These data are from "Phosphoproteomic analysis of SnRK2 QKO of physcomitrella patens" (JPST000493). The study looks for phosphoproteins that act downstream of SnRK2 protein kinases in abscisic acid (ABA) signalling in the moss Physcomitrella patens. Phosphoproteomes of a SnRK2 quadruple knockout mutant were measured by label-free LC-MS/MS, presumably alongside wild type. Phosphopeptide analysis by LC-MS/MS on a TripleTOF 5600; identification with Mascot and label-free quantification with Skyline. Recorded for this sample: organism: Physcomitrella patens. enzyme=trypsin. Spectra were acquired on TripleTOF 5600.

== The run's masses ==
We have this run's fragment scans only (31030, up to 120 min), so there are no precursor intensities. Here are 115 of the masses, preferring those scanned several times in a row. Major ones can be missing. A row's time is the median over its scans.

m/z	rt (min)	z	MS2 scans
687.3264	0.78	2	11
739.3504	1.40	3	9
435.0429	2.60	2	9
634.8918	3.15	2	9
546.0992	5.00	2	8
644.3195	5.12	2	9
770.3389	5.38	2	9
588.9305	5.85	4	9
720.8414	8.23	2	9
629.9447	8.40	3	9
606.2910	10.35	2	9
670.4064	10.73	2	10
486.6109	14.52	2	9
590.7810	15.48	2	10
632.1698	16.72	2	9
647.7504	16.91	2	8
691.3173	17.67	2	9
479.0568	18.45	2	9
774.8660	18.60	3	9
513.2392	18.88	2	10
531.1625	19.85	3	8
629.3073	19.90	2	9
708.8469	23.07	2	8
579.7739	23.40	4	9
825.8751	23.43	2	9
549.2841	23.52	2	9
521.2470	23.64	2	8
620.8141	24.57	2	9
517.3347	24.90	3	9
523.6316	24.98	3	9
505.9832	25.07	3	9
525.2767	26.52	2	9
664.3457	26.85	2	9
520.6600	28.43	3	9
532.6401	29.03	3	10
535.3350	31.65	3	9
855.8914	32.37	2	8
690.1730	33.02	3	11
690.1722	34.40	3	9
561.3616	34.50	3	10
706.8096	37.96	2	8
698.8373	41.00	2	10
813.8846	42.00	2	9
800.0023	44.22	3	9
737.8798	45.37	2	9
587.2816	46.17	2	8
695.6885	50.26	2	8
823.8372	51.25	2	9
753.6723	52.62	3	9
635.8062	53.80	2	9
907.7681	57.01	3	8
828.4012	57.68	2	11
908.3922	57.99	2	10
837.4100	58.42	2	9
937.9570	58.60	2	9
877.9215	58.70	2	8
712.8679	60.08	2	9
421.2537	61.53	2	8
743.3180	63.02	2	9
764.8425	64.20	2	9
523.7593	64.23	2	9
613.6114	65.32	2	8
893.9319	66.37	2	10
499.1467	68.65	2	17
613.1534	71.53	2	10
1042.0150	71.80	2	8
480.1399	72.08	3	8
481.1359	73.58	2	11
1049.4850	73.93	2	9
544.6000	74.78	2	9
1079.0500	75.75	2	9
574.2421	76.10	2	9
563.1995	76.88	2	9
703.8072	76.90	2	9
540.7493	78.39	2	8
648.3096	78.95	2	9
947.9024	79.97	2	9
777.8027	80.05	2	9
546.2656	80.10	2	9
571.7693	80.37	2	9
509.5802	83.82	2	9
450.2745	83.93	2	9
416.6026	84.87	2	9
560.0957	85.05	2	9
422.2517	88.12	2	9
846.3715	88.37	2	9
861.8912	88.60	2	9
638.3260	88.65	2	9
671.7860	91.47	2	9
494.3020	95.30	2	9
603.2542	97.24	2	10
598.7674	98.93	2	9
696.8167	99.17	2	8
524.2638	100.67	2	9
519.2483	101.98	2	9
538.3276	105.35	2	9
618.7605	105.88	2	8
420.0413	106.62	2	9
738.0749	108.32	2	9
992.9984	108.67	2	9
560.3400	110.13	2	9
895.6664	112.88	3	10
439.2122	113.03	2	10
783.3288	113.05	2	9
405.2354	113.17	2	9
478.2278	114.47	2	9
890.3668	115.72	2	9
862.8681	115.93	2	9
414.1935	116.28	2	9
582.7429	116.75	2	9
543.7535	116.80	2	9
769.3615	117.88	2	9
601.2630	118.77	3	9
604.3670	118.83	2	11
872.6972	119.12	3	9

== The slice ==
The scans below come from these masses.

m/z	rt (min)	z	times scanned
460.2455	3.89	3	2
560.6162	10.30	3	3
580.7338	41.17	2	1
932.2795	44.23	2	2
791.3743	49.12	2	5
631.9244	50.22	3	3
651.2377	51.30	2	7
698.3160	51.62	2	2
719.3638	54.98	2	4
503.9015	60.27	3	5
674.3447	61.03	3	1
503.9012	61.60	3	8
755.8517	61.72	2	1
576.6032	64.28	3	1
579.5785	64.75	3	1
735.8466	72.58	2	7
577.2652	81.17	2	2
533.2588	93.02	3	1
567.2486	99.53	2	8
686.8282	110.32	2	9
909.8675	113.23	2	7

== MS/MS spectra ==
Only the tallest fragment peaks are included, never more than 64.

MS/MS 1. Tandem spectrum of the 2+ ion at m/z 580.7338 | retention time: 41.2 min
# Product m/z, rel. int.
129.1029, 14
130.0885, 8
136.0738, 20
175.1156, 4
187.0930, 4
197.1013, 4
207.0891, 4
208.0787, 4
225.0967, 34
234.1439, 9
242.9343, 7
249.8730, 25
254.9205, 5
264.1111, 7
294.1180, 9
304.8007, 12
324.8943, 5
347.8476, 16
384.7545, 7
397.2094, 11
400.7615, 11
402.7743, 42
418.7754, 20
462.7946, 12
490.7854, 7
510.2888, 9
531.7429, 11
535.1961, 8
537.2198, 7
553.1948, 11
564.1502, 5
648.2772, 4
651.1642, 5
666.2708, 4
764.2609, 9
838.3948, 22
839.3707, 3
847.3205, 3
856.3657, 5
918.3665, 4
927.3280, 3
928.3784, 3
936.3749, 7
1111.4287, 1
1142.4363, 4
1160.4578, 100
Fragment matches: 234.1439 -> y2 +SK; 397.2094 -> y3 +Y; 510.2888 -> y4 +I; 936.3749 -> y8; 537.2198 -> y9^2+ +H; 225.0967 -> b2 +SH; 651.1642 -> b6; 764.2609 -> b7 +I; 927.3280 -> b8 +Y; 129.1029 -> y1-H2O; 130.0885 -> y1-NH3; 838.3948 -> y8-H3PO4; 918.3665 -> y8-H2O; 207.0891 -> b2-H2O; 294.1180 -> b3-H3PO4; 553.1948 -> b6-H3PO4; 197.1013 -> a2; 531.7429 -> precursor-H3PO4^2+; 1160.4578 -> precursor; 136.0738 -> Imm-Y
Shortlist:
1) SHS[+79.9663]SGDIYSK: 75%
2) SHSS[+79.9663]GDIYSK: 20%
Localization is not certain.

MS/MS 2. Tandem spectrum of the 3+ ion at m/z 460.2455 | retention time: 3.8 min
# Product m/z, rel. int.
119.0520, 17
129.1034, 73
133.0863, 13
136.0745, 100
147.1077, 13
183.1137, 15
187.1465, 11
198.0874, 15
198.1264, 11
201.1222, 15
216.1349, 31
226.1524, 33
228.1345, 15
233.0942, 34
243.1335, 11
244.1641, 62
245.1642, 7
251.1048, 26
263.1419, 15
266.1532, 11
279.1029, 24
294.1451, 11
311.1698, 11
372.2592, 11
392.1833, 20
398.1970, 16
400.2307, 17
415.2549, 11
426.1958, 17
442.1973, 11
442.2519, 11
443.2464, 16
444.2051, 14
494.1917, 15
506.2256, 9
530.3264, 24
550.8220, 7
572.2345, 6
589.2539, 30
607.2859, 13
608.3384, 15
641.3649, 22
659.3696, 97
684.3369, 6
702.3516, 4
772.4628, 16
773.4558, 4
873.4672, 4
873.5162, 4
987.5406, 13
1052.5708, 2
Fragment matches: 244.1641 -> y2 +PK; 372.2592 -> y3 +K; 530.3264 -> y5 +AS; 659.3696 -> y6 +E; 772.4628 -> y7 +I; 873.5162 -> y8 +T; 987.5406 -> y9 +N; 550.8220 -> y10^2+ +L; 608.3384 -> y11^2+ +D; 279.1029 -> b2 +YD; 392.1833 -> b3 +L; 506.2256 -> b4 +N; 129.1034 -> y1-H2O; 641.3649 -> y6-H2O; 589.2539 -> b5-H2O; 702.3516 -> b6-H2O; 251.1048 -> a2; 198.1264 -> internal SK-H2O; 216.1349 -> internal SK; 228.1345 -> internal LN; 243.1335 -> internal IE; 136.0745 -> Imm-Y
Shortlist:
1) YDLNTIEASKPK: 99%

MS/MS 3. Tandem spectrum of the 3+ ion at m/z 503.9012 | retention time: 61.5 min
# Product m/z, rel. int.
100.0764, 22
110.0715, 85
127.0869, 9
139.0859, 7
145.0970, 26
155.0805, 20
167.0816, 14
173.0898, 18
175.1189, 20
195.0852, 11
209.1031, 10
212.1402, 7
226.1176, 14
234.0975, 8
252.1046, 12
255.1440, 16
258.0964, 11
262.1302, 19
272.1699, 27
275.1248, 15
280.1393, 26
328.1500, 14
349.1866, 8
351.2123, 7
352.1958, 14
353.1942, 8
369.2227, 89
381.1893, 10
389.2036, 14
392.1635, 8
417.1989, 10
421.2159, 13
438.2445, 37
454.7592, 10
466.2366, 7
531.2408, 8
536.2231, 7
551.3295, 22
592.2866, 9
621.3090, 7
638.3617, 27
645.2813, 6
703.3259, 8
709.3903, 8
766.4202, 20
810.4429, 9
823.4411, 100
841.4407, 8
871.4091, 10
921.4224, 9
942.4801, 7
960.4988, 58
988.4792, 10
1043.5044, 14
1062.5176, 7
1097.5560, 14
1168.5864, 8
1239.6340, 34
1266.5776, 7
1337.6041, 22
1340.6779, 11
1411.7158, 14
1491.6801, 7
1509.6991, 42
Fragment matches: 175.1189 -> y1 +R; 272.1699 -> y2 +P; 369.2227 -> y3 +P; 536.2231 -> y4 +S[+79.9663]; 921.4224 -> y9; 1266.5776 -> y12 +AHH; 1337.6041 -> y13 +A; 173.0898 -> b2 +AT; 703.3259 -> b8; 255.1440 -> y2-NH3; 351.2123 -> y3-H2O; 352.1958 -> y3-NH3; 438.2445 -> y4-H3PO4; 551.3295 -> y5-H3PO4; 638.3617 -> y6-H3PO4; 709.3903 -> y7-H3PO4; 766.4202 -> y8-H3PO4; 823.4411 -> y9-H3PO4; 960.4988 -> y10-H3PO4; 1097.5560 -> y11-H3PO4; 1168.5864 -> y12-H3PO4; 1239.6340 -> y13-H3PO4; 1340.6779 -> y14-H3PO4; 155.0805 -> b2-H2O; 226.1176 -> b3-H2O; 1043.5044 -> b12-H3PO4; 145.0970 -> a2; 1509.6991 -> precursor; 195.0852 -> internal HG; 209.1031 -> internal AH; 275.1248 -> internal HH; 280.1393 -> internal AAH; 381.1893 -> internal TAAH; 417.1989 -> internal AAHH; 110.0715 -> Imm-H
Shortlist:
1) ATAAHHGGASLS[+79.9663]PPR: 99%

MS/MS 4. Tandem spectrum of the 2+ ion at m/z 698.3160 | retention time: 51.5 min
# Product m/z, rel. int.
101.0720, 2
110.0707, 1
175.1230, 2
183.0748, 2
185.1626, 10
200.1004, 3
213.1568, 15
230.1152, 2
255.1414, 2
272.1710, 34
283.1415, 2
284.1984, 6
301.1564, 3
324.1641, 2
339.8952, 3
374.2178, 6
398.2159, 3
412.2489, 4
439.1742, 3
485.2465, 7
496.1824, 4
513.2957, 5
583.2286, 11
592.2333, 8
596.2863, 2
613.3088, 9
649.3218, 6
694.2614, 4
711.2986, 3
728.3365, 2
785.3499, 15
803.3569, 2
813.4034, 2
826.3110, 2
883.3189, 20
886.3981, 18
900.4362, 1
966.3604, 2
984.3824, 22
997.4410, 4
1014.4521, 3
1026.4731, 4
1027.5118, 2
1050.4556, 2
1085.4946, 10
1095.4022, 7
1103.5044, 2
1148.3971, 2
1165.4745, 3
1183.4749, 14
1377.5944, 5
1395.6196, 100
Fragment matches: 272.1710 -> y2 +PR; 439.1742 -> y3 +S[+79.9663]; 496.1824 -> y4 +G; 583.2286 -> y5 +S; 826.3110 -> y7 +DQ; 883.3189 -> y8 +G; 984.3824 -> y9 +T; 1183.4749 -> y11 +AQ; 592.2333 -> y11^2+; 213.1568 -> b2 +LV; 284.1984 -> b3 +A; 412.2489 -> b4 +Q; 513.2957 -> b5 +T; 813.4034 -> b8 +GDQ; 900.4362 -> b9 +S; 255.1414 -> y2-NH3; 398.2159 -> y4-H3PO4; 485.2465 -> y5-H3PO4; 613.3088 -> y6-H3PO4; 694.2614 -> y6-NH3; 728.3365 -> y7-H3PO4; 785.3499 -> y8-H3PO4; 886.3981 -> y9-H3PO4; 966.3604 -> y9-H2O; 1014.4521 -> y10-H3PO4; 1095.4022 -> y10-NH3; 1085.4946 -> y11-H3PO4; 1165.4745 -> y11-H2O; 1026.4731 -> b11-H3PO4; 185.1626 -> a2; 649.3218 -> precursor-H3PO4^2+; 1395.6196 -> precursor; 200.1004 -> internal AQ
Shortlist:
1) LVAQTGDQSGS[+79.9663]PR: 99%

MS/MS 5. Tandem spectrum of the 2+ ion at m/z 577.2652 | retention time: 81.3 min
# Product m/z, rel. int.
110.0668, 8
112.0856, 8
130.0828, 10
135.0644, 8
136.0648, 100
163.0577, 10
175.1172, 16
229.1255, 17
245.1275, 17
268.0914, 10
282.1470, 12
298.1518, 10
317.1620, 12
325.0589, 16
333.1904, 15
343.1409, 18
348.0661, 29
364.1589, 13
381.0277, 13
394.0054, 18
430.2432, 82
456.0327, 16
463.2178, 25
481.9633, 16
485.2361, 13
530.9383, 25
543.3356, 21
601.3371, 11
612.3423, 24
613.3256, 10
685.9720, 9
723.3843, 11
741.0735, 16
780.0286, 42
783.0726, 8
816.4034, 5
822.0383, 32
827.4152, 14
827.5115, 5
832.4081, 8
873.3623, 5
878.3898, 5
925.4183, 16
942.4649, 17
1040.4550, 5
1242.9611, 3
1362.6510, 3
Fragment matches: 175.1172 -> y1 +R; 333.1904 -> y3 +AS; 430.2432 -> y4 +P; 543.3356 -> y5 +L; 925.4183 -> y8 +SQS[+79.9663]; 463.2178 -> y8^2+; 1040.4550 -> y9 +D; 245.1275 -> y2-NH3; 612.3423 -> y6-H3PO4; 942.4649 -> y9-H3PO4; 723.3843 -> b7-H3PO4
Shortlist:
1) LDSQS[+79.9663]LPASR: 95%

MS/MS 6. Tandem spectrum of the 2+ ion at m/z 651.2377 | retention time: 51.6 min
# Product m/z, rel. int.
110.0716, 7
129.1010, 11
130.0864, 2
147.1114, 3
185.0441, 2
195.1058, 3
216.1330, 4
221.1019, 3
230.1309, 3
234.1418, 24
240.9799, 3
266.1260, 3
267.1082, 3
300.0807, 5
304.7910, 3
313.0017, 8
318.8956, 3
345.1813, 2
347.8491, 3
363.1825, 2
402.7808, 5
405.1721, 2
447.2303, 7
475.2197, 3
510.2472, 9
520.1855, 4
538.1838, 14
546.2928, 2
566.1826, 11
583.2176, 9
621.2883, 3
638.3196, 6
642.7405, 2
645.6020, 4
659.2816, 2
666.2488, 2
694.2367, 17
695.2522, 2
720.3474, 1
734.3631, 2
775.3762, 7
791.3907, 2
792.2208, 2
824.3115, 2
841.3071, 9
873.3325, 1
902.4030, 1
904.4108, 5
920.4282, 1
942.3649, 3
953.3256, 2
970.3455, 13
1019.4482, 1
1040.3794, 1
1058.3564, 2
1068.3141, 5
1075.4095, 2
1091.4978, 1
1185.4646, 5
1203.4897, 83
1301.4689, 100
Fragment matches: 147.1114 -> y1 +K; 234.1418 -> y2 +S; 363.1825 -> y3 +E; 510.2472 -> y4 +F; 638.3196 -> y5 +Q; 775.3762 -> y6 +H; 904.4108 -> y7 +E; 1019.4482 -> y8 +D; 792.2208 -> b6; 1068.3141 -> b8 +FE; 129.1010 -> y1-H2O; 130.0864 -> y1-NH3; 216.1330 -> y2-H2O; 345.1813 -> y3-H2O; 621.2883 -> y5-NH3; 300.0807 -> b3-H3PO4; 566.1826 -> b5-H3PO4; 694.2367 -> b6-H3PO4; 841.3071 -> b7-H3PO4; 970.3455 -> b8-H3PO4; 405.1721 -> internal QFE; 110.0716 -> Imm-H
Shortlist:
1) S[+79.9663]DDEHQFESK: 99%

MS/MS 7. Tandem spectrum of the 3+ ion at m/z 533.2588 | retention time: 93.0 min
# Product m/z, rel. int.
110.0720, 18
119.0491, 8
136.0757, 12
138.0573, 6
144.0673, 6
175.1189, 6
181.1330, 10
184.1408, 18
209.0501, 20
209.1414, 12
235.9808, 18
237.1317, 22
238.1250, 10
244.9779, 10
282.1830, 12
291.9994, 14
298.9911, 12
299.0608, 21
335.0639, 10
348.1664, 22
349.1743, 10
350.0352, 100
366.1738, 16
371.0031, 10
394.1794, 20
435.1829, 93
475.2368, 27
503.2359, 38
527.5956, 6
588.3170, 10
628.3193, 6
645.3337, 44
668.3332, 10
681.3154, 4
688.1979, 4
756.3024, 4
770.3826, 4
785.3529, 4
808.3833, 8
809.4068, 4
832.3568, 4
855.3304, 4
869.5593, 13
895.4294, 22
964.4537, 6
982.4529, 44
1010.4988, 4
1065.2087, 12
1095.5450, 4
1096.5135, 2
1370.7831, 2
Fragment matches: 175.1189 -> y1 +R; 588.3170 -> y5; 645.3337 -> y6 +G; 808.3833 -> y7 +Y; 895.4294 -> y8 +S; 982.4529 -> y9 +S; 1095.5450 -> y10 +I; 681.3154 -> y12^2+ +EH; 237.1317 -> b2 +HV; 366.1738 -> b3 +E; 503.2359 -> b4 +H; 964.4537 -> y9-H2O; 348.1664 -> b3-H2O; 209.1414 -> a2; 527.5956 -> precursor-NH3^3+; 110.0720 -> Imm-H; 136.0757 -> Imm-Y
Shortlist:
1) HVEHISSYGLGNER: 90%

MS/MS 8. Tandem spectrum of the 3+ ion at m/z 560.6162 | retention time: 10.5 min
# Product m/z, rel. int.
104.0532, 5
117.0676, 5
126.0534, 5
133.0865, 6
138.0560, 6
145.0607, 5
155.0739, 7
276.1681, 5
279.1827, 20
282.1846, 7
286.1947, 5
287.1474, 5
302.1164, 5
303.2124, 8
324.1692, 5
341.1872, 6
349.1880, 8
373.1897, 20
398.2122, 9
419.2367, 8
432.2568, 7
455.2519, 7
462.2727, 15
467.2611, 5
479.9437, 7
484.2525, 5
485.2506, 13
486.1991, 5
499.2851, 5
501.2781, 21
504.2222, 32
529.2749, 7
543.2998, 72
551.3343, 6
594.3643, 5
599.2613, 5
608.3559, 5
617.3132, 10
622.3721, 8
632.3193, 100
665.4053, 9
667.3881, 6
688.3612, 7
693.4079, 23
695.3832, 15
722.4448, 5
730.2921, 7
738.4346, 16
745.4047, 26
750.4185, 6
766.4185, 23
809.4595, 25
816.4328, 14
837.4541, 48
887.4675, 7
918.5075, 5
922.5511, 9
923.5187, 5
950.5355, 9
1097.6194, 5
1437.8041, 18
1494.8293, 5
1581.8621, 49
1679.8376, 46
Fragment matches: 303.2124 -> y2 +RK; 432.2568 -> y3 +E; 599.2613 -> y4 +S[+79.9663]; 730.2921 -> y5 +M; 145.0607 -> b2 +SG; 485.2506 -> b5 +PSR; 695.3832 -> b7 +PL; 766.4185 -> b8 +A; 837.4541 -> b9 +A; 419.2367 -> b9^2+; 950.5355 -> b10 +I; 501.2781 -> y4-H3PO4; 632.3193 -> y5-H3PO4; 745.4047 -> y6-H3PO4; 816.4328 -> y7-H3PO4; 887.4675 -> y8-H3PO4; 1097.6194 -> y10-H3PO4; 1437.8041 -> y13-H3PO4; 1494.8293 -> y14-H3PO4; 467.2611 -> b10-NH3^2+; 117.0676 -> a2; 667.3881 -> a7; 809.4595 -> a9; 922.5511 -> a10; 1679.8376 -> precursor; 398.2122 -> internal GPSR; 104.0532 -> Imm-M
Shortlist:
1) SGPSRPLAAIMS[+79.9663]ERK: 99%

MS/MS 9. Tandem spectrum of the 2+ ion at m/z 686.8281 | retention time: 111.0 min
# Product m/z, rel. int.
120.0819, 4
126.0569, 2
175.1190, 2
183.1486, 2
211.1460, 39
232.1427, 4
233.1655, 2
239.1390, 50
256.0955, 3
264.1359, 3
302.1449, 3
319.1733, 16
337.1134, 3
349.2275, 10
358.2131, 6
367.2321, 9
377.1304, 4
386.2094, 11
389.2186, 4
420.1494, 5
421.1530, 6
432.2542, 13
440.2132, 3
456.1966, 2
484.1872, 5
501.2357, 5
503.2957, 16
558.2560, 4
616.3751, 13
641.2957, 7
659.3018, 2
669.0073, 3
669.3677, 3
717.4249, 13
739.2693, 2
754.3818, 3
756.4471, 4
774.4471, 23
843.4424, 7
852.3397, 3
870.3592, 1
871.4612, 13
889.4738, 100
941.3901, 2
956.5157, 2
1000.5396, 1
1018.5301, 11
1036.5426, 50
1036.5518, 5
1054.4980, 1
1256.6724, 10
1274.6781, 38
Fragment matches: none
Shortlist: unassigned

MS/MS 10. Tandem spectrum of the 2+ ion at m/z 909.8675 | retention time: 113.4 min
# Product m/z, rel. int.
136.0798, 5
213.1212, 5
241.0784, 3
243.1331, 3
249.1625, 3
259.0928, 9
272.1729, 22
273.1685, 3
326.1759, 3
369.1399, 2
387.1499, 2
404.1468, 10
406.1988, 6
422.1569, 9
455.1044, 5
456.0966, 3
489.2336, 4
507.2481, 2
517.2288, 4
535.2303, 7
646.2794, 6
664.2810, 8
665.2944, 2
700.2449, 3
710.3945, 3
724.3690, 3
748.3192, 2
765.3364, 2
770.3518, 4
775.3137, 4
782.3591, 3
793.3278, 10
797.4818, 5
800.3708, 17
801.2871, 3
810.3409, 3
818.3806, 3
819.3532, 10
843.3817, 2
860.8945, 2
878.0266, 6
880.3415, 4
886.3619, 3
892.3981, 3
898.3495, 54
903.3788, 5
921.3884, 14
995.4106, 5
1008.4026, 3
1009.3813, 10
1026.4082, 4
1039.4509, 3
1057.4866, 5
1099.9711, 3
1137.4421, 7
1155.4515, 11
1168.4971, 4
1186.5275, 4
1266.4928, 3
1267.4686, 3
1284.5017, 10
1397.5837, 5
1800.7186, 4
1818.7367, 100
Fragment matches: 272.1729 -> y2 +PR; 700.2449 -> y5 +C[+57.0215]ST[+79.9663]; 801.2871 -> y6 +T; 898.3495 -> y7 +P; 1026.4082 -> y8 +Q; 1155.4515 -> y9 +E; 1284.5017 -> y10 +E; 1397.5837 -> y11 +L; 259.0928 -> b2 +EE; 422.1569 -> b3 +Y; 535.2303 -> b4 +L; 664.2810 -> b5 +E; 793.3278 -> b6 +E; 921.3884 -> b7 +Q; 800.3708 -> y7-H3PO4; 880.3415 -> y7-H2O; 1008.4026 -> y8-H2O; 1009.3813 -> y8-NH3; 1057.4866 -> y9-H3PO4; 1137.4421 -> y9-H2O; 1186.5275 -> y10-H3PO4; 1266.4928 -> y10-H2O; 1267.4686 -> y10-NH3; 241.0784 -> b2-H2O; 404.1468 -> b3-H2O; 517.2288 -> b4-H2O; 646.2794 -> b5-H2O; 775.3137 -> b6-H2O; 903.3788 -> b7-H2O; 507.2481 -> a4; 765.3364 -> a6; 860.8945 -> precursor-H3PO4^2+; 1818.7367 -> precursor; 243.1331 -> internal LE; 369.1399 -> internal EEQ-H2O; 387.1499 -> internal EEQ; 406.1988 -> internal EYL
Shortlist:
1) EEYLEEQPTC[+57.0215]ST[+79.9663]PR: 80%
2) EEYLEEQPTC[+57.0215]S[+79.9663]TPR: 20%
Localization is not certain.

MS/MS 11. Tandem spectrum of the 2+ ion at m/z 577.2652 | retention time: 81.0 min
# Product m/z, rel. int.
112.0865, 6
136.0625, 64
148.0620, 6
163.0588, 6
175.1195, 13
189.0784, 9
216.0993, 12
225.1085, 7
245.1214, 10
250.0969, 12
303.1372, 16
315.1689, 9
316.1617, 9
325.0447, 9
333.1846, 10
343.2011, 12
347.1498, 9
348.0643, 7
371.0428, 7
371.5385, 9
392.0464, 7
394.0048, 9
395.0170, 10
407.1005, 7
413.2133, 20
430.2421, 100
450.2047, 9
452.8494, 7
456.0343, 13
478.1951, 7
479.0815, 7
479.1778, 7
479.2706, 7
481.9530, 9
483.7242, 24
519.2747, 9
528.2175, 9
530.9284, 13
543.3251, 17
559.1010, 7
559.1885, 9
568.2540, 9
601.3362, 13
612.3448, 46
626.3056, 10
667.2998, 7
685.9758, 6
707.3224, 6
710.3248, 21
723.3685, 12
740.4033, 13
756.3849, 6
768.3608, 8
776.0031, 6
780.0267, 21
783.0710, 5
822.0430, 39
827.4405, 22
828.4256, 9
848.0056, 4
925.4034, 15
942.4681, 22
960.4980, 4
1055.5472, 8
The same precursor as scan 5 and at about the same time. Recurring here: scan 5's y1, y3, y4 and y5.
Fragment matches: 175.1195 -> y1 +R; 333.1846 -> y3 +AS; 430.2421 -> y4 +P; 543.3251 -> y5 +L; 710.3248 -> y6 +S[+79.9663]; 245.1214 -> y2-NH3; 316.1617 -> y3-NH3; 413.2133 -> y4-NH3; 612.3448 -> y6-H3PO4; 347.1498 -> y6-NH3^2+; 740.4033 -> y7-H3PO4; 827.4405 -> y8-H3PO4; 942.4681 -> y9-H3PO4; 723.3685 -> b7-H3PO4; 568.2540 -> precursor-H2O^2+; 216.0993 -> internal SQ; 112.0865 -> Imm-R-NH3
Shortlist:
1) LDSQS[+79.9663]LPASR: 99%

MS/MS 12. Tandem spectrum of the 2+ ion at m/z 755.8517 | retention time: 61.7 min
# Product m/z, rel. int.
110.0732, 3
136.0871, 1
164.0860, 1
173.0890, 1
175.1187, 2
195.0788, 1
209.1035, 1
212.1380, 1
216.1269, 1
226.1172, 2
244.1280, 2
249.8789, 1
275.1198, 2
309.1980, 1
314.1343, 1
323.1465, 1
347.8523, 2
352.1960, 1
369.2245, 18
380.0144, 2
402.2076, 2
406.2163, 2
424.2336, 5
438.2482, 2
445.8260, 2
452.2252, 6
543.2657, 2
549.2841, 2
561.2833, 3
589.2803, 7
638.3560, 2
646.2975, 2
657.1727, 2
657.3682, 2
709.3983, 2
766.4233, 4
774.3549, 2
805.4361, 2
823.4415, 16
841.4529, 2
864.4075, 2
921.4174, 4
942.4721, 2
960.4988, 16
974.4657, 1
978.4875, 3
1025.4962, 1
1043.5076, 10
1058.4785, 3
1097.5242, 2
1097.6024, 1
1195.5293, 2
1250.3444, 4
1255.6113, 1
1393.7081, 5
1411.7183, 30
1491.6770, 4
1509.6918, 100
Fragment matches: 175.1187 -> y1 +R; 369.2245 -> y3 +PP; 864.4075 -> y8; 921.4174 -> y9 +G; 1058.4785 -> y10 +H; 1195.5293 -> y11 +H; 173.0890 -> b2 +AT; 244.1280 -> b3 +A; 452.2252 -> b5 +AH; 589.2803 -> b6 +H; 646.2975 -> b7 +G; 774.3549 -> b9 +GA; 974.4657 -> b11 +SL; 352.1960 -> y3-NH3; 438.2482 -> y4-H3PO4; 638.3560 -> y6-H3PO4; 709.3983 -> y7-H3PO4; 766.4233 -> y8-H3PO4; 823.4415 -> y9-H3PO4; 960.4988 -> y10-H3PO4; 549.2841 -> y11-H3PO4^2+; 226.1172 -> b3-H2O; 1043.5076 -> b12-H3PO4; 561.2833 -> a6; 1509.6918 -> precursor; 323.1465 -> internal HGGA; 110.0732 -> Imm-H
Shortlist:
1) ATAAHHGGASLS[+79.9663]PPR via the M+1 peak: 98%

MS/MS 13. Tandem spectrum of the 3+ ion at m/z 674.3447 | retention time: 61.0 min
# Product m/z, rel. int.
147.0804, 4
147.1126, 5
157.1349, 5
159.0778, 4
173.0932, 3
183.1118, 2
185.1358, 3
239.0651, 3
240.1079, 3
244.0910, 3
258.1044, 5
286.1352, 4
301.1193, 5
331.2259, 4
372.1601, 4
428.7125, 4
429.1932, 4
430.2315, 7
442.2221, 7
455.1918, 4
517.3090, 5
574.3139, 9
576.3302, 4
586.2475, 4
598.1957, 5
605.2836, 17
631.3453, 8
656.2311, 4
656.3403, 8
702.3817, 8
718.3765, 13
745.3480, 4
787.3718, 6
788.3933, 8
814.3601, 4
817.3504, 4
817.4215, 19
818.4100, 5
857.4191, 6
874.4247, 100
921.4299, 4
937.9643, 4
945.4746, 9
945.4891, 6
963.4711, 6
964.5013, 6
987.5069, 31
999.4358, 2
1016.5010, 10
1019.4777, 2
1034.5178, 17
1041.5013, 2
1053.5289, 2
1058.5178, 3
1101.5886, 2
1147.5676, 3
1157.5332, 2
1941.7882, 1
Fragment matches: 147.1126 -> y1 +K; 631.3453 -> y6; 702.3817 -> y7 +A; 874.4247 -> y9 +GD; 987.5069 -> y10 +L; 442.2221 -> b4; 605.2836 -> b5 +Y; 718.3765 -> b6 +L; 963.4711 -> b9 +SSA; 1034.5178 -> b10 +A; 428.7125 -> y9-H2O^2+; 1041.5013 -> y11-NH3; 788.3933 -> b7-NH3; 945.4746 -> b9-H2O; 1016.5010 -> b10-H2O; 157.1349 -> a2; 159.0778 -> internal SA; 244.0910 -> internal GDA
Shortlist:
1) LAEQYLSSAALGDANADAIK: 90%

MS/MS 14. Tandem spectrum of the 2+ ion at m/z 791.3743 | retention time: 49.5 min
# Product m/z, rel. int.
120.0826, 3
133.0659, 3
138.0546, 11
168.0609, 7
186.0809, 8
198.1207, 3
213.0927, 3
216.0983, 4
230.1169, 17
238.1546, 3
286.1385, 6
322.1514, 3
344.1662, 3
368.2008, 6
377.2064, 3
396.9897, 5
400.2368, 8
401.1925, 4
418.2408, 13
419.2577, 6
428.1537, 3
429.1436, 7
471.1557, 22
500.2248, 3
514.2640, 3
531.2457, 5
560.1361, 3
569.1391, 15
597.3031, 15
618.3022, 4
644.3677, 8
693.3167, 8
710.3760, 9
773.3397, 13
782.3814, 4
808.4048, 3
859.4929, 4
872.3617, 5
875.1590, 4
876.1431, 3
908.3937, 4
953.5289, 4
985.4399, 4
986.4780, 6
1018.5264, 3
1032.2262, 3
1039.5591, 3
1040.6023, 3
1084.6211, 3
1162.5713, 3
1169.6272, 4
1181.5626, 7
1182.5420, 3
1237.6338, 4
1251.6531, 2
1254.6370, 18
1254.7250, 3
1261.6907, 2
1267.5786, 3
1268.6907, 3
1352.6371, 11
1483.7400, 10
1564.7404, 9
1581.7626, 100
Fragment matches: 230.1169 -> y2 +PN; 597.3031 -> y6; 710.3760 -> y7 +L; 953.5289 -> y9 +SR; 1267.5786 -> y11 +S[+79.9663]F; 216.0983 -> b2 +SQ; 872.3617 -> b7; 985.4399 -> b8 +L; 1181.5626 -> b10 +PV; 1352.6371 -> b12 +GN; 1169.6272 -> y11-H3PO4; 1268.6907 -> y12-H3PO4; 531.2457 -> b5-H3PO4; 1254.6370 -> b12-H3PO4; 782.3814 -> precursor-H2O^2+; 120.0826 -> Imm-F
Shortlist:
1) SQVS[+79.9663]FSRLPVGNPN: 95%

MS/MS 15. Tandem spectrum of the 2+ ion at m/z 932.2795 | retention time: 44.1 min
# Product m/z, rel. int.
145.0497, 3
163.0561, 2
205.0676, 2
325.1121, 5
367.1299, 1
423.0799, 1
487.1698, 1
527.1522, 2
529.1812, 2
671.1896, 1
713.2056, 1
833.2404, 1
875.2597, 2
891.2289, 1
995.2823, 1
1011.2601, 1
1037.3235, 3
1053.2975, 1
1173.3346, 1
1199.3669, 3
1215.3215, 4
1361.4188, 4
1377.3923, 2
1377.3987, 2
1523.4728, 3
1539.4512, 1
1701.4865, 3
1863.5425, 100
Fragment matches: none
Shortlist: no confident match

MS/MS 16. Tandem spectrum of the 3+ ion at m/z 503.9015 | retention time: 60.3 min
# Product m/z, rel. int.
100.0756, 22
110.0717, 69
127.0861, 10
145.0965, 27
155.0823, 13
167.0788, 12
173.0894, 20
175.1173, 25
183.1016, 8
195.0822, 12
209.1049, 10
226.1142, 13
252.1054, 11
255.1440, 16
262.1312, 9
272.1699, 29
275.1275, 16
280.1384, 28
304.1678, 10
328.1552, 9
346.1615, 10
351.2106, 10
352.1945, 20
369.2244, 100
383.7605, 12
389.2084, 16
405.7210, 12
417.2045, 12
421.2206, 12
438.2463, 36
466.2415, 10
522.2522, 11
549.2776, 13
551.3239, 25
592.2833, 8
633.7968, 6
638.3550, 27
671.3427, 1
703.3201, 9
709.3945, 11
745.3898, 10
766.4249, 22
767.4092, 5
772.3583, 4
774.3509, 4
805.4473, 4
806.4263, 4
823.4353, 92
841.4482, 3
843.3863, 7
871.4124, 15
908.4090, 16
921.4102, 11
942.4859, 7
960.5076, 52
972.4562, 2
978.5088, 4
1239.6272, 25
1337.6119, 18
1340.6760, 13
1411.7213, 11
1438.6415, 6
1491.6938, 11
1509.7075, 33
Same precursor as scan 3. Recurring here: that scan's b2, b8, y1, y2, y3, y9 and y13.
Fragment matches: 175.1173 -> y1 +R; 272.1699 -> y2 +P; 369.2244 -> y3 +P; 921.4102 -> y9; 633.7968 -> y12^2+ +AHH; 1337.6119 -> y13 +A; 1438.6415 -> y14 +T; 173.0894 -> b2 +AT; 703.3201 -> b8; 774.3509 -> b9 +A; 255.1440 -> y2-NH3; 351.2106 -> y3-H2O; 352.1945 -> y3-NH3; 438.2463 -> y4-H3PO4; 551.3239 -> y5-H3PO4; 638.3550 -> y6-H3PO4; 709.3945 -> y7-H3PO4; 766.4249 -> y8-H3PO4; 823.4353 -> y9-H3PO4; 960.5076 -> y10-H3PO4; 549.2776 -> y11-H3PO4^2+; 1239.6272 -> y13-H3PO4; 1340.6760 -> y14-H3PO4; 155.0823 -> b2-H2O; 226.1142 -> b3-H2O; 843.3863 -> b10-H2O; 522.2522 -> b12-H3PO4^2+; 145.0965 -> a2; 252.1054 -> internal HGG; 280.1384 -> internal AAH; 346.1615 -> internal AHH; 110.0717 -> Imm-H
Shortlist:
1) ATAAHHGGASLS[+79.9663]PPR: 99%

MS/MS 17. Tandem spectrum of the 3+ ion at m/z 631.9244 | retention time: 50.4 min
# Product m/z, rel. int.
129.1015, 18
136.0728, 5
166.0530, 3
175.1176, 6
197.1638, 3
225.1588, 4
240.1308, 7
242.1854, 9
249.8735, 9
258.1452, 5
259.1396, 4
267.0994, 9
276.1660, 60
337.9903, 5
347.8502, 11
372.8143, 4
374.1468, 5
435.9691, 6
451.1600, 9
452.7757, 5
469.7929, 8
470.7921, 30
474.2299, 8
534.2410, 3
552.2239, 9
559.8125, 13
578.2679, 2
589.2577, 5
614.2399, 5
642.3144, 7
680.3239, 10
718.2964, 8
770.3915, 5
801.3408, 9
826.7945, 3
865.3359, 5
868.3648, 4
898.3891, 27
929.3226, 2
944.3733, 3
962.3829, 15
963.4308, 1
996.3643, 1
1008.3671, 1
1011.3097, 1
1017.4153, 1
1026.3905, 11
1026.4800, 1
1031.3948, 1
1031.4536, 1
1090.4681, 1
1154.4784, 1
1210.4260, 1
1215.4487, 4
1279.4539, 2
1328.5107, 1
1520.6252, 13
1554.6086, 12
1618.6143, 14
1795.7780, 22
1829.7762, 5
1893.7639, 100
Fragment matches: 175.1176 -> y1 +R; 276.1660 -> y2 +T; 929.3226 -> y7; 1026.3905 -> y8 +P; 1154.4784 -> y9 +K; 826.7945 -> y13^2+; 242.1854 -> b2 +KL; 868.3648 -> b7; 1618.6143 -> b13; 259.1396 -> y2-NH3; 474.2299 -> y4-CH4SO; 589.2577 -> y5-CH4SO; 718.2964 -> y6-CH4SO; 865.3359 -> y7-CH4SO; 962.3829 -> y8-CH4SO; 1008.3671 -> y8-H2O; 1554.6086 -> y13-H3PO4; 225.1588 -> b2-NH3; 642.3144 -> b6-H3PO4; 770.3915 -> b7-H3PO4; 1520.6252 -> b13-H3PO4; 1893.7639 -> precursor
Shortlist:
1) KLS[+79.9663]DSEKPM[+15.9949]EDM[+15.9949]DTR: 55%
2) KLSDS[+79.9663]EKPM[+15.9949]EDM[+15.9949]DTR: 35%
Localization is not certain.

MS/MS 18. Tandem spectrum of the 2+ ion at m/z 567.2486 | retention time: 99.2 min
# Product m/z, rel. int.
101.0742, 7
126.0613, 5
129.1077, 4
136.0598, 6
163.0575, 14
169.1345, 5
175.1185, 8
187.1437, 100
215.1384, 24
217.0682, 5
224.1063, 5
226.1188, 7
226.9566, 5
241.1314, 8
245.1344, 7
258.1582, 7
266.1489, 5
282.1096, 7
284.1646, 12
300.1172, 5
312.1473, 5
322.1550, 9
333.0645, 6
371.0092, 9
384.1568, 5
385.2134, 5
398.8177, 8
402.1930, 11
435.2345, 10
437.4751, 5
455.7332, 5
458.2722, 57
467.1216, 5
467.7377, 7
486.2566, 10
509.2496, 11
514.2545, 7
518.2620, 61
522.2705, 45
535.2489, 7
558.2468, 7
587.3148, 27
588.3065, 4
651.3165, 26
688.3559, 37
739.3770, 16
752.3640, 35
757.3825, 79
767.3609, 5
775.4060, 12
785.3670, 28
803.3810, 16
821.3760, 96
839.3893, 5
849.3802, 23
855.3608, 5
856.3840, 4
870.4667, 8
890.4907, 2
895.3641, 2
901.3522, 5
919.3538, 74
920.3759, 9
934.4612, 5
Fragment matches: 175.1185 -> y1 +R; 322.1550 -> y2 +M[+15.9949]; 435.2345 -> y3 +L; 522.2705 -> y4 +S; 651.3165 -> y5 +E; 752.3640 -> y6 +T; 919.3538 -> y7 +S[+79.9663]; 215.1384 -> b2 +TL; 258.1582 -> y2-CH4SO; 458.2722 -> y4-CH4SO; 587.3148 -> y5-CH4SO; 821.3760 -> y7-H3PO4; 855.3608 -> y7-CH4SO; 901.3522 -> y7-H2O; 934.4612 -> y8-H3PO4; 467.7377 -> y8-H3PO4^2+; 284.1646 -> b3-H3PO4; 385.2134 -> b4-H3PO4; 514.2545 -> b5-H3PO4; 187.1437 -> a2; 518.2620 -> precursor-H3PO4^2+; 535.2489 -> precursor-CH4SO^2+; 558.2468 -> precursor-H2O^2+
Shortlist:
1) TLS[+79.9663]TESLM[+15.9949]R: 99%

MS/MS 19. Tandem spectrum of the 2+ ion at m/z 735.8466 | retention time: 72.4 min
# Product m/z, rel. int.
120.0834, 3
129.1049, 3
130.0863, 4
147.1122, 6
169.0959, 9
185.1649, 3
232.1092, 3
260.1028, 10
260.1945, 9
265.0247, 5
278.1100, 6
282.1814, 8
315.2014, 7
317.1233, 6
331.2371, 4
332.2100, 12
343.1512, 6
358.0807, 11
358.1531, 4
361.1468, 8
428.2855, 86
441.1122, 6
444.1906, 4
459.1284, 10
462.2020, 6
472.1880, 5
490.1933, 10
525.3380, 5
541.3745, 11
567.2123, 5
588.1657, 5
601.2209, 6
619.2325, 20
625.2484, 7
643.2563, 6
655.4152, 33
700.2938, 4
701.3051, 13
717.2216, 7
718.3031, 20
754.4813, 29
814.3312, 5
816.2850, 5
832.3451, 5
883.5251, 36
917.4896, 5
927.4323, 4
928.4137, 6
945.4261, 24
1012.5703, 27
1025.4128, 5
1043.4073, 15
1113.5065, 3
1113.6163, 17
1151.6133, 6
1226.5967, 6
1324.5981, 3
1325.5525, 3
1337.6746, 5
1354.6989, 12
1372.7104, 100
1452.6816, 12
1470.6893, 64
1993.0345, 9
Fragment matches: 147.1122 -> y1 +K; 655.4152 -> y6; 754.4813 -> y7 +V; 883.5251 -> y8 +E; 1012.5703 -> y9 +E; 459.1284 -> b4; 588.1657 -> b5 +E; 717.2216 -> b6 +E; 816.2850 -> b7 +V; 1324.5981 -> b12; 130.0863 -> y1-NH3; 315.2014 -> y3-H2O; 361.1468 -> b4-H3PO4; 441.1122 -> b4-H2O; 490.1933 -> b5-H3PO4; 619.2325 -> b6-H3PO4; 718.3031 -> b7-H3PO4; 1226.5967 -> b12-H3PO4; 1470.6893 -> precursor; 120.0834 -> Imm-F
Shortlist:
1) FS[+79.9663]SGEEVKPPVSK: 35%

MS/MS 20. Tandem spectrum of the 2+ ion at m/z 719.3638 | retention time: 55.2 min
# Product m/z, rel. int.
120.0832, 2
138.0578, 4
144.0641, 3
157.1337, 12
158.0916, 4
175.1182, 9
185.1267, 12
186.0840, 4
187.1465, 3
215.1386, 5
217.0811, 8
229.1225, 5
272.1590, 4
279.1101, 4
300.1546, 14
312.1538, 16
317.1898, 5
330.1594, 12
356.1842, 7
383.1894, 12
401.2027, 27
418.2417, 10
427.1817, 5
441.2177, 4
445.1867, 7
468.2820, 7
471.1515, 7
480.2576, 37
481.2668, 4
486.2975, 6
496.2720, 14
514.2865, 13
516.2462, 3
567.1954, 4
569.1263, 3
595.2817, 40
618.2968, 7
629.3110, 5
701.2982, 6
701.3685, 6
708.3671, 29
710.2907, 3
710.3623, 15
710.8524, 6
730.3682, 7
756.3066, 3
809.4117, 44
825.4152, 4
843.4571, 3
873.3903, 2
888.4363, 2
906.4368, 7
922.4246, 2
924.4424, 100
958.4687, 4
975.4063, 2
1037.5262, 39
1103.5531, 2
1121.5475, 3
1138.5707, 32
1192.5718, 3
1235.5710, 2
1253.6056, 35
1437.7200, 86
Fragment matches: 175.1182 -> y1 +R; 317.1898 -> y3 +AA; 480.2576 -> y4 +Y; 595.2817 -> y5 +D; 708.3671 -> y6 +L; 809.4117 -> y7 +T; 924.4424 -> y8 +D; 1037.5262 -> y9 +L; 1138.5707 -> y10 +T; 1253.6056 -> y11 +D; 185.1267 -> b2 +AL; 300.1546 -> b3 +D; 401.2027 -> b4 +T; 514.2865 -> b5 +L; 629.3110 -> b6 +D; 730.3682 -> b7 +T; 843.4571 -> b8 +L; 958.4687 -> b9 +D; 1121.5475 -> b10 +Y; 1192.5718 -> b11 +A; 158.0916 -> y1-NH3; 906.4368 -> y8-H2O; 1235.5710 -> y11-H2O; 618.2968 -> y11-H2O^2+; 383.1894 -> b4-H2O; 496.2720 -> b5-H2O; 157.1337 -> a2; 272.1590 -> a3; 710.3623 -> precursor-H2O^2+; 710.8524 -> precursor-NH3^2+; 1437.7200 -> precursor; 215.1386 -> internal TL; 217.0811 -> internal DT
Shortlist:
1) ALDTLDTLDYAAR: 99%

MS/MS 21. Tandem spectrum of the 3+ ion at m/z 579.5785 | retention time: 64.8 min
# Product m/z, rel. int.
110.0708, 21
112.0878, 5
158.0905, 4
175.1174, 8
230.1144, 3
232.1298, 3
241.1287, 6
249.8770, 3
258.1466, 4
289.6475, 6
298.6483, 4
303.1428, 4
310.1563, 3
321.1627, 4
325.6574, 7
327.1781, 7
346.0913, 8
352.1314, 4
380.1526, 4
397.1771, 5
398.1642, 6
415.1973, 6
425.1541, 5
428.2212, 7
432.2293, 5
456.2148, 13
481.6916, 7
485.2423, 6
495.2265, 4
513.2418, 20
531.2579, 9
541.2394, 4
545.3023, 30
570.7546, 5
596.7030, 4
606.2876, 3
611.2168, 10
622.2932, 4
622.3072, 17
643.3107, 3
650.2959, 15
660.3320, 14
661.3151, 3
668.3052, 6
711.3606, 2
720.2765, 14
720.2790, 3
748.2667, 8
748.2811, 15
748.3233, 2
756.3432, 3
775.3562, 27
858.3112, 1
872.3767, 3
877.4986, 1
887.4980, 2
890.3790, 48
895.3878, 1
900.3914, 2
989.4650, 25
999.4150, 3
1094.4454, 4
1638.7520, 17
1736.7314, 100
Fragment matches: 175.1174 -> y1 +R; 545.3023 -> y4 +IQE; 660.3320 -> y5 +D; 775.3562 -> y6 +D; 890.3790 -> y7 +D; 989.4650 -> y8 +V; 495.2265 -> y8^2+; 425.1541 -> b3 +TRS[+79.9663]; 611.2168 -> b5 +EG; 748.2811 -> b6 +H; 481.6916 -> b8^2+ +VD; 158.0905 -> y1-NH3; 415.1973 -> y3-NH3; 643.3107 -> y5-NH3; 872.3767 -> y7-H2O; 241.1287 -> b2-NH3; 327.1781 -> b3-H3PO4; 456.2148 -> b4-H3PO4; 513.2418 -> b5-H3PO4; 650.2959 -> b6-H3PO4; 325.6574 -> b6-H3PO4^2+; 1094.4454 -> b10-H3PO4; 668.3052 -> b12-H3PO4^2+; 720.2790 -> a6; 110.0708 -> Imm-H; 112.0878 -> Imm-R-NH3
Shortlist:
1) TRS[+79.9663]EGHVDDDIQER: 95%

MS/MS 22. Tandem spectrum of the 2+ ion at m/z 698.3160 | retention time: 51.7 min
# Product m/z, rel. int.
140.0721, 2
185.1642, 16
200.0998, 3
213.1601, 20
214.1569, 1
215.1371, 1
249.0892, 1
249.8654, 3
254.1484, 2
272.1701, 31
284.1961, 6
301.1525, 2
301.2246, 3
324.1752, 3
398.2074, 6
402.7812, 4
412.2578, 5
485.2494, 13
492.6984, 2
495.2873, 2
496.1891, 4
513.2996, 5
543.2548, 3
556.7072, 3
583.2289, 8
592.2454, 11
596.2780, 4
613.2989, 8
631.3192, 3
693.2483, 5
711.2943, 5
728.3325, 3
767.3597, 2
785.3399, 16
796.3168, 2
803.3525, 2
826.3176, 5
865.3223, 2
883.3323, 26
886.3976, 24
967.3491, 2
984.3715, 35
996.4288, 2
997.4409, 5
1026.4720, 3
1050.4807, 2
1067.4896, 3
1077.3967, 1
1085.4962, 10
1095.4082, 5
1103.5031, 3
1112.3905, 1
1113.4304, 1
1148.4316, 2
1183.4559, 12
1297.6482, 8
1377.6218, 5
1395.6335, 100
Same precursor as scan 4 and at about the same time. The peaks in common include that scan's y2, y4, y5, y7, y8, y9, y11 and y11^2+.
Fragment matches: 272.1701 -> y2 +PR; 496.1891 -> y4 +GS[+79.9663]; 583.2289 -> y5 +S; 711.2943 -> y6 +Q; 826.3176 -> y7 +D; 883.3323 -> y8 +G; 984.3715 -> y9 +T; 492.6984 -> y9^2+; 1183.4559 -> y11 +AQ; 592.2454 -> y11^2+; 213.1601 -> b2 +LV; 284.1961 -> b3 +A; 412.2578 -> b4 +Q; 513.2996 -> b5 +T; 398.2074 -> y4-H3PO4; 485.2494 -> y5-H3PO4; 613.2989 -> y6-H3PO4; 728.3325 -> y7-H3PO4; 785.3399 -> y8-H3PO4; 865.3223 -> y8-H2O; 886.3976 -> y9-H3PO4; 967.3491 -> y9-NH3; 1095.4082 -> y10-NH3; 1085.4962 -> y11-H3PO4; 543.2548 -> y11-H3PO4^2+; 495.2873 -> b5-H2O; 1026.4720 -> b11-H3PO4; 185.1642 -> a2; 1395.6335 -> precursor; 301.1525 -> internal AQT
Shortlist:
1) LVAQTGDQSGS[+79.9663]PR: 99%

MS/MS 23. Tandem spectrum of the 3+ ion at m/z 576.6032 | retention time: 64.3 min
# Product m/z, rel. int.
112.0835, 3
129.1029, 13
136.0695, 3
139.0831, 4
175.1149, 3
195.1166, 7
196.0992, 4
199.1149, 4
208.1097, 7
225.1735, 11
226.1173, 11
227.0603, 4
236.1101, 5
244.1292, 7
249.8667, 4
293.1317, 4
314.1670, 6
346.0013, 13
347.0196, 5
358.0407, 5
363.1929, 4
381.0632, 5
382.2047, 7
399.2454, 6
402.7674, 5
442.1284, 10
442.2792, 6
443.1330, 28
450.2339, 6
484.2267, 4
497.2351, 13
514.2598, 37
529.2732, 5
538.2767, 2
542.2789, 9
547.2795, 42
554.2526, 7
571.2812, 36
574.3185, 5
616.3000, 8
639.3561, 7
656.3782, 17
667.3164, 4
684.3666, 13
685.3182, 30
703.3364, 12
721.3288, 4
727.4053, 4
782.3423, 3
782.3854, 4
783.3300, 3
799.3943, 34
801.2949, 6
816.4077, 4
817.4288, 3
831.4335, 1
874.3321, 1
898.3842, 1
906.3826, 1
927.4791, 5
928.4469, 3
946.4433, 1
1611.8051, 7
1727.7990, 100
Fragment matches: 363.1929 -> y3 +TSR; 450.2339 -> y4 +S; 547.2795 -> y5 +P; 514.2598 -> b4; 571.2812 -> b5 +G; 684.3666 -> b6 +I; 799.3943 -> b7 +D; 927.4791 -> b8 +K; 529.2732 -> y5-H2O; 616.3000 -> y6-H3PO4; 703.3364 -> y7-H3PO4; 831.4335 -> y8-H3PO4; 946.4433 -> y9-H3PO4; 382.2047 -> b3-NH3; 497.2351 -> b4-NH3; 554.2526 -> b5-NH3; 542.2789 -> b10-H3PO4^2+; 1727.7990 -> precursor
Shortlist:
1) RLEDGIDKSS[+79.9663]PSTSR: 95%
2) RLEDGIDKS[+79.9663]SPSTSR: 5%
Localization is not certain.

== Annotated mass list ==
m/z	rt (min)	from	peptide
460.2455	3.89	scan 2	YDLNTIEASKPK
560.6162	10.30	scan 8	SGPSRPLAAIMS[+79.9663]ERK
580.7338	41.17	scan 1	SHS[+79.9663]SGDIYSK (site uncertain)
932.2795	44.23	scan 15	not assigned
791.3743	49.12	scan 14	SQVS[+79.9663]FSRLPVGNPN
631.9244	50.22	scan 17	KLS[+79.9663]DSEKPM[+15.9949]EDM[+15.9949]DTR (site uncertain)
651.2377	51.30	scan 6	S[+79.9663]DDEHQFESK
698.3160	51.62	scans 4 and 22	LVAQTGDQSGS[+79.9663]PR
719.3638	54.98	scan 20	ALDTLDTLDYAAR
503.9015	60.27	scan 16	ATAAHHGGASLS[+79.9663]PPR
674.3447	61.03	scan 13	LAEQYLSSAALGDANADAIK
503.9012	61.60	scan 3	ATAAHHGGASLS[+79.9663]PPR
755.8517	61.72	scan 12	ATAAHHGGASLS[+79.9663]PPR via the M+1 peak
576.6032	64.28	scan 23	RLEDGIDKSS[+79.9663]PSTSR (site uncertain)
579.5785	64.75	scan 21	TRS[+79.9663]EGHVDDDIQER
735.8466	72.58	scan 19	FS[+79.9663]SGEEVKPPVSK (only a guess)
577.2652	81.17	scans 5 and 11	LDSQS[+79.9663]LPASR
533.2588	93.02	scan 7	HVEHISSYGLGNER
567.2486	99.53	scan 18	TLS[+79.9663]TESLM[+15.9949]R
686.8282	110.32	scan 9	not assigned
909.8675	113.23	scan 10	EEYLEEQPTC[+57.0215]ST[+79.9663]PR (site uncertain)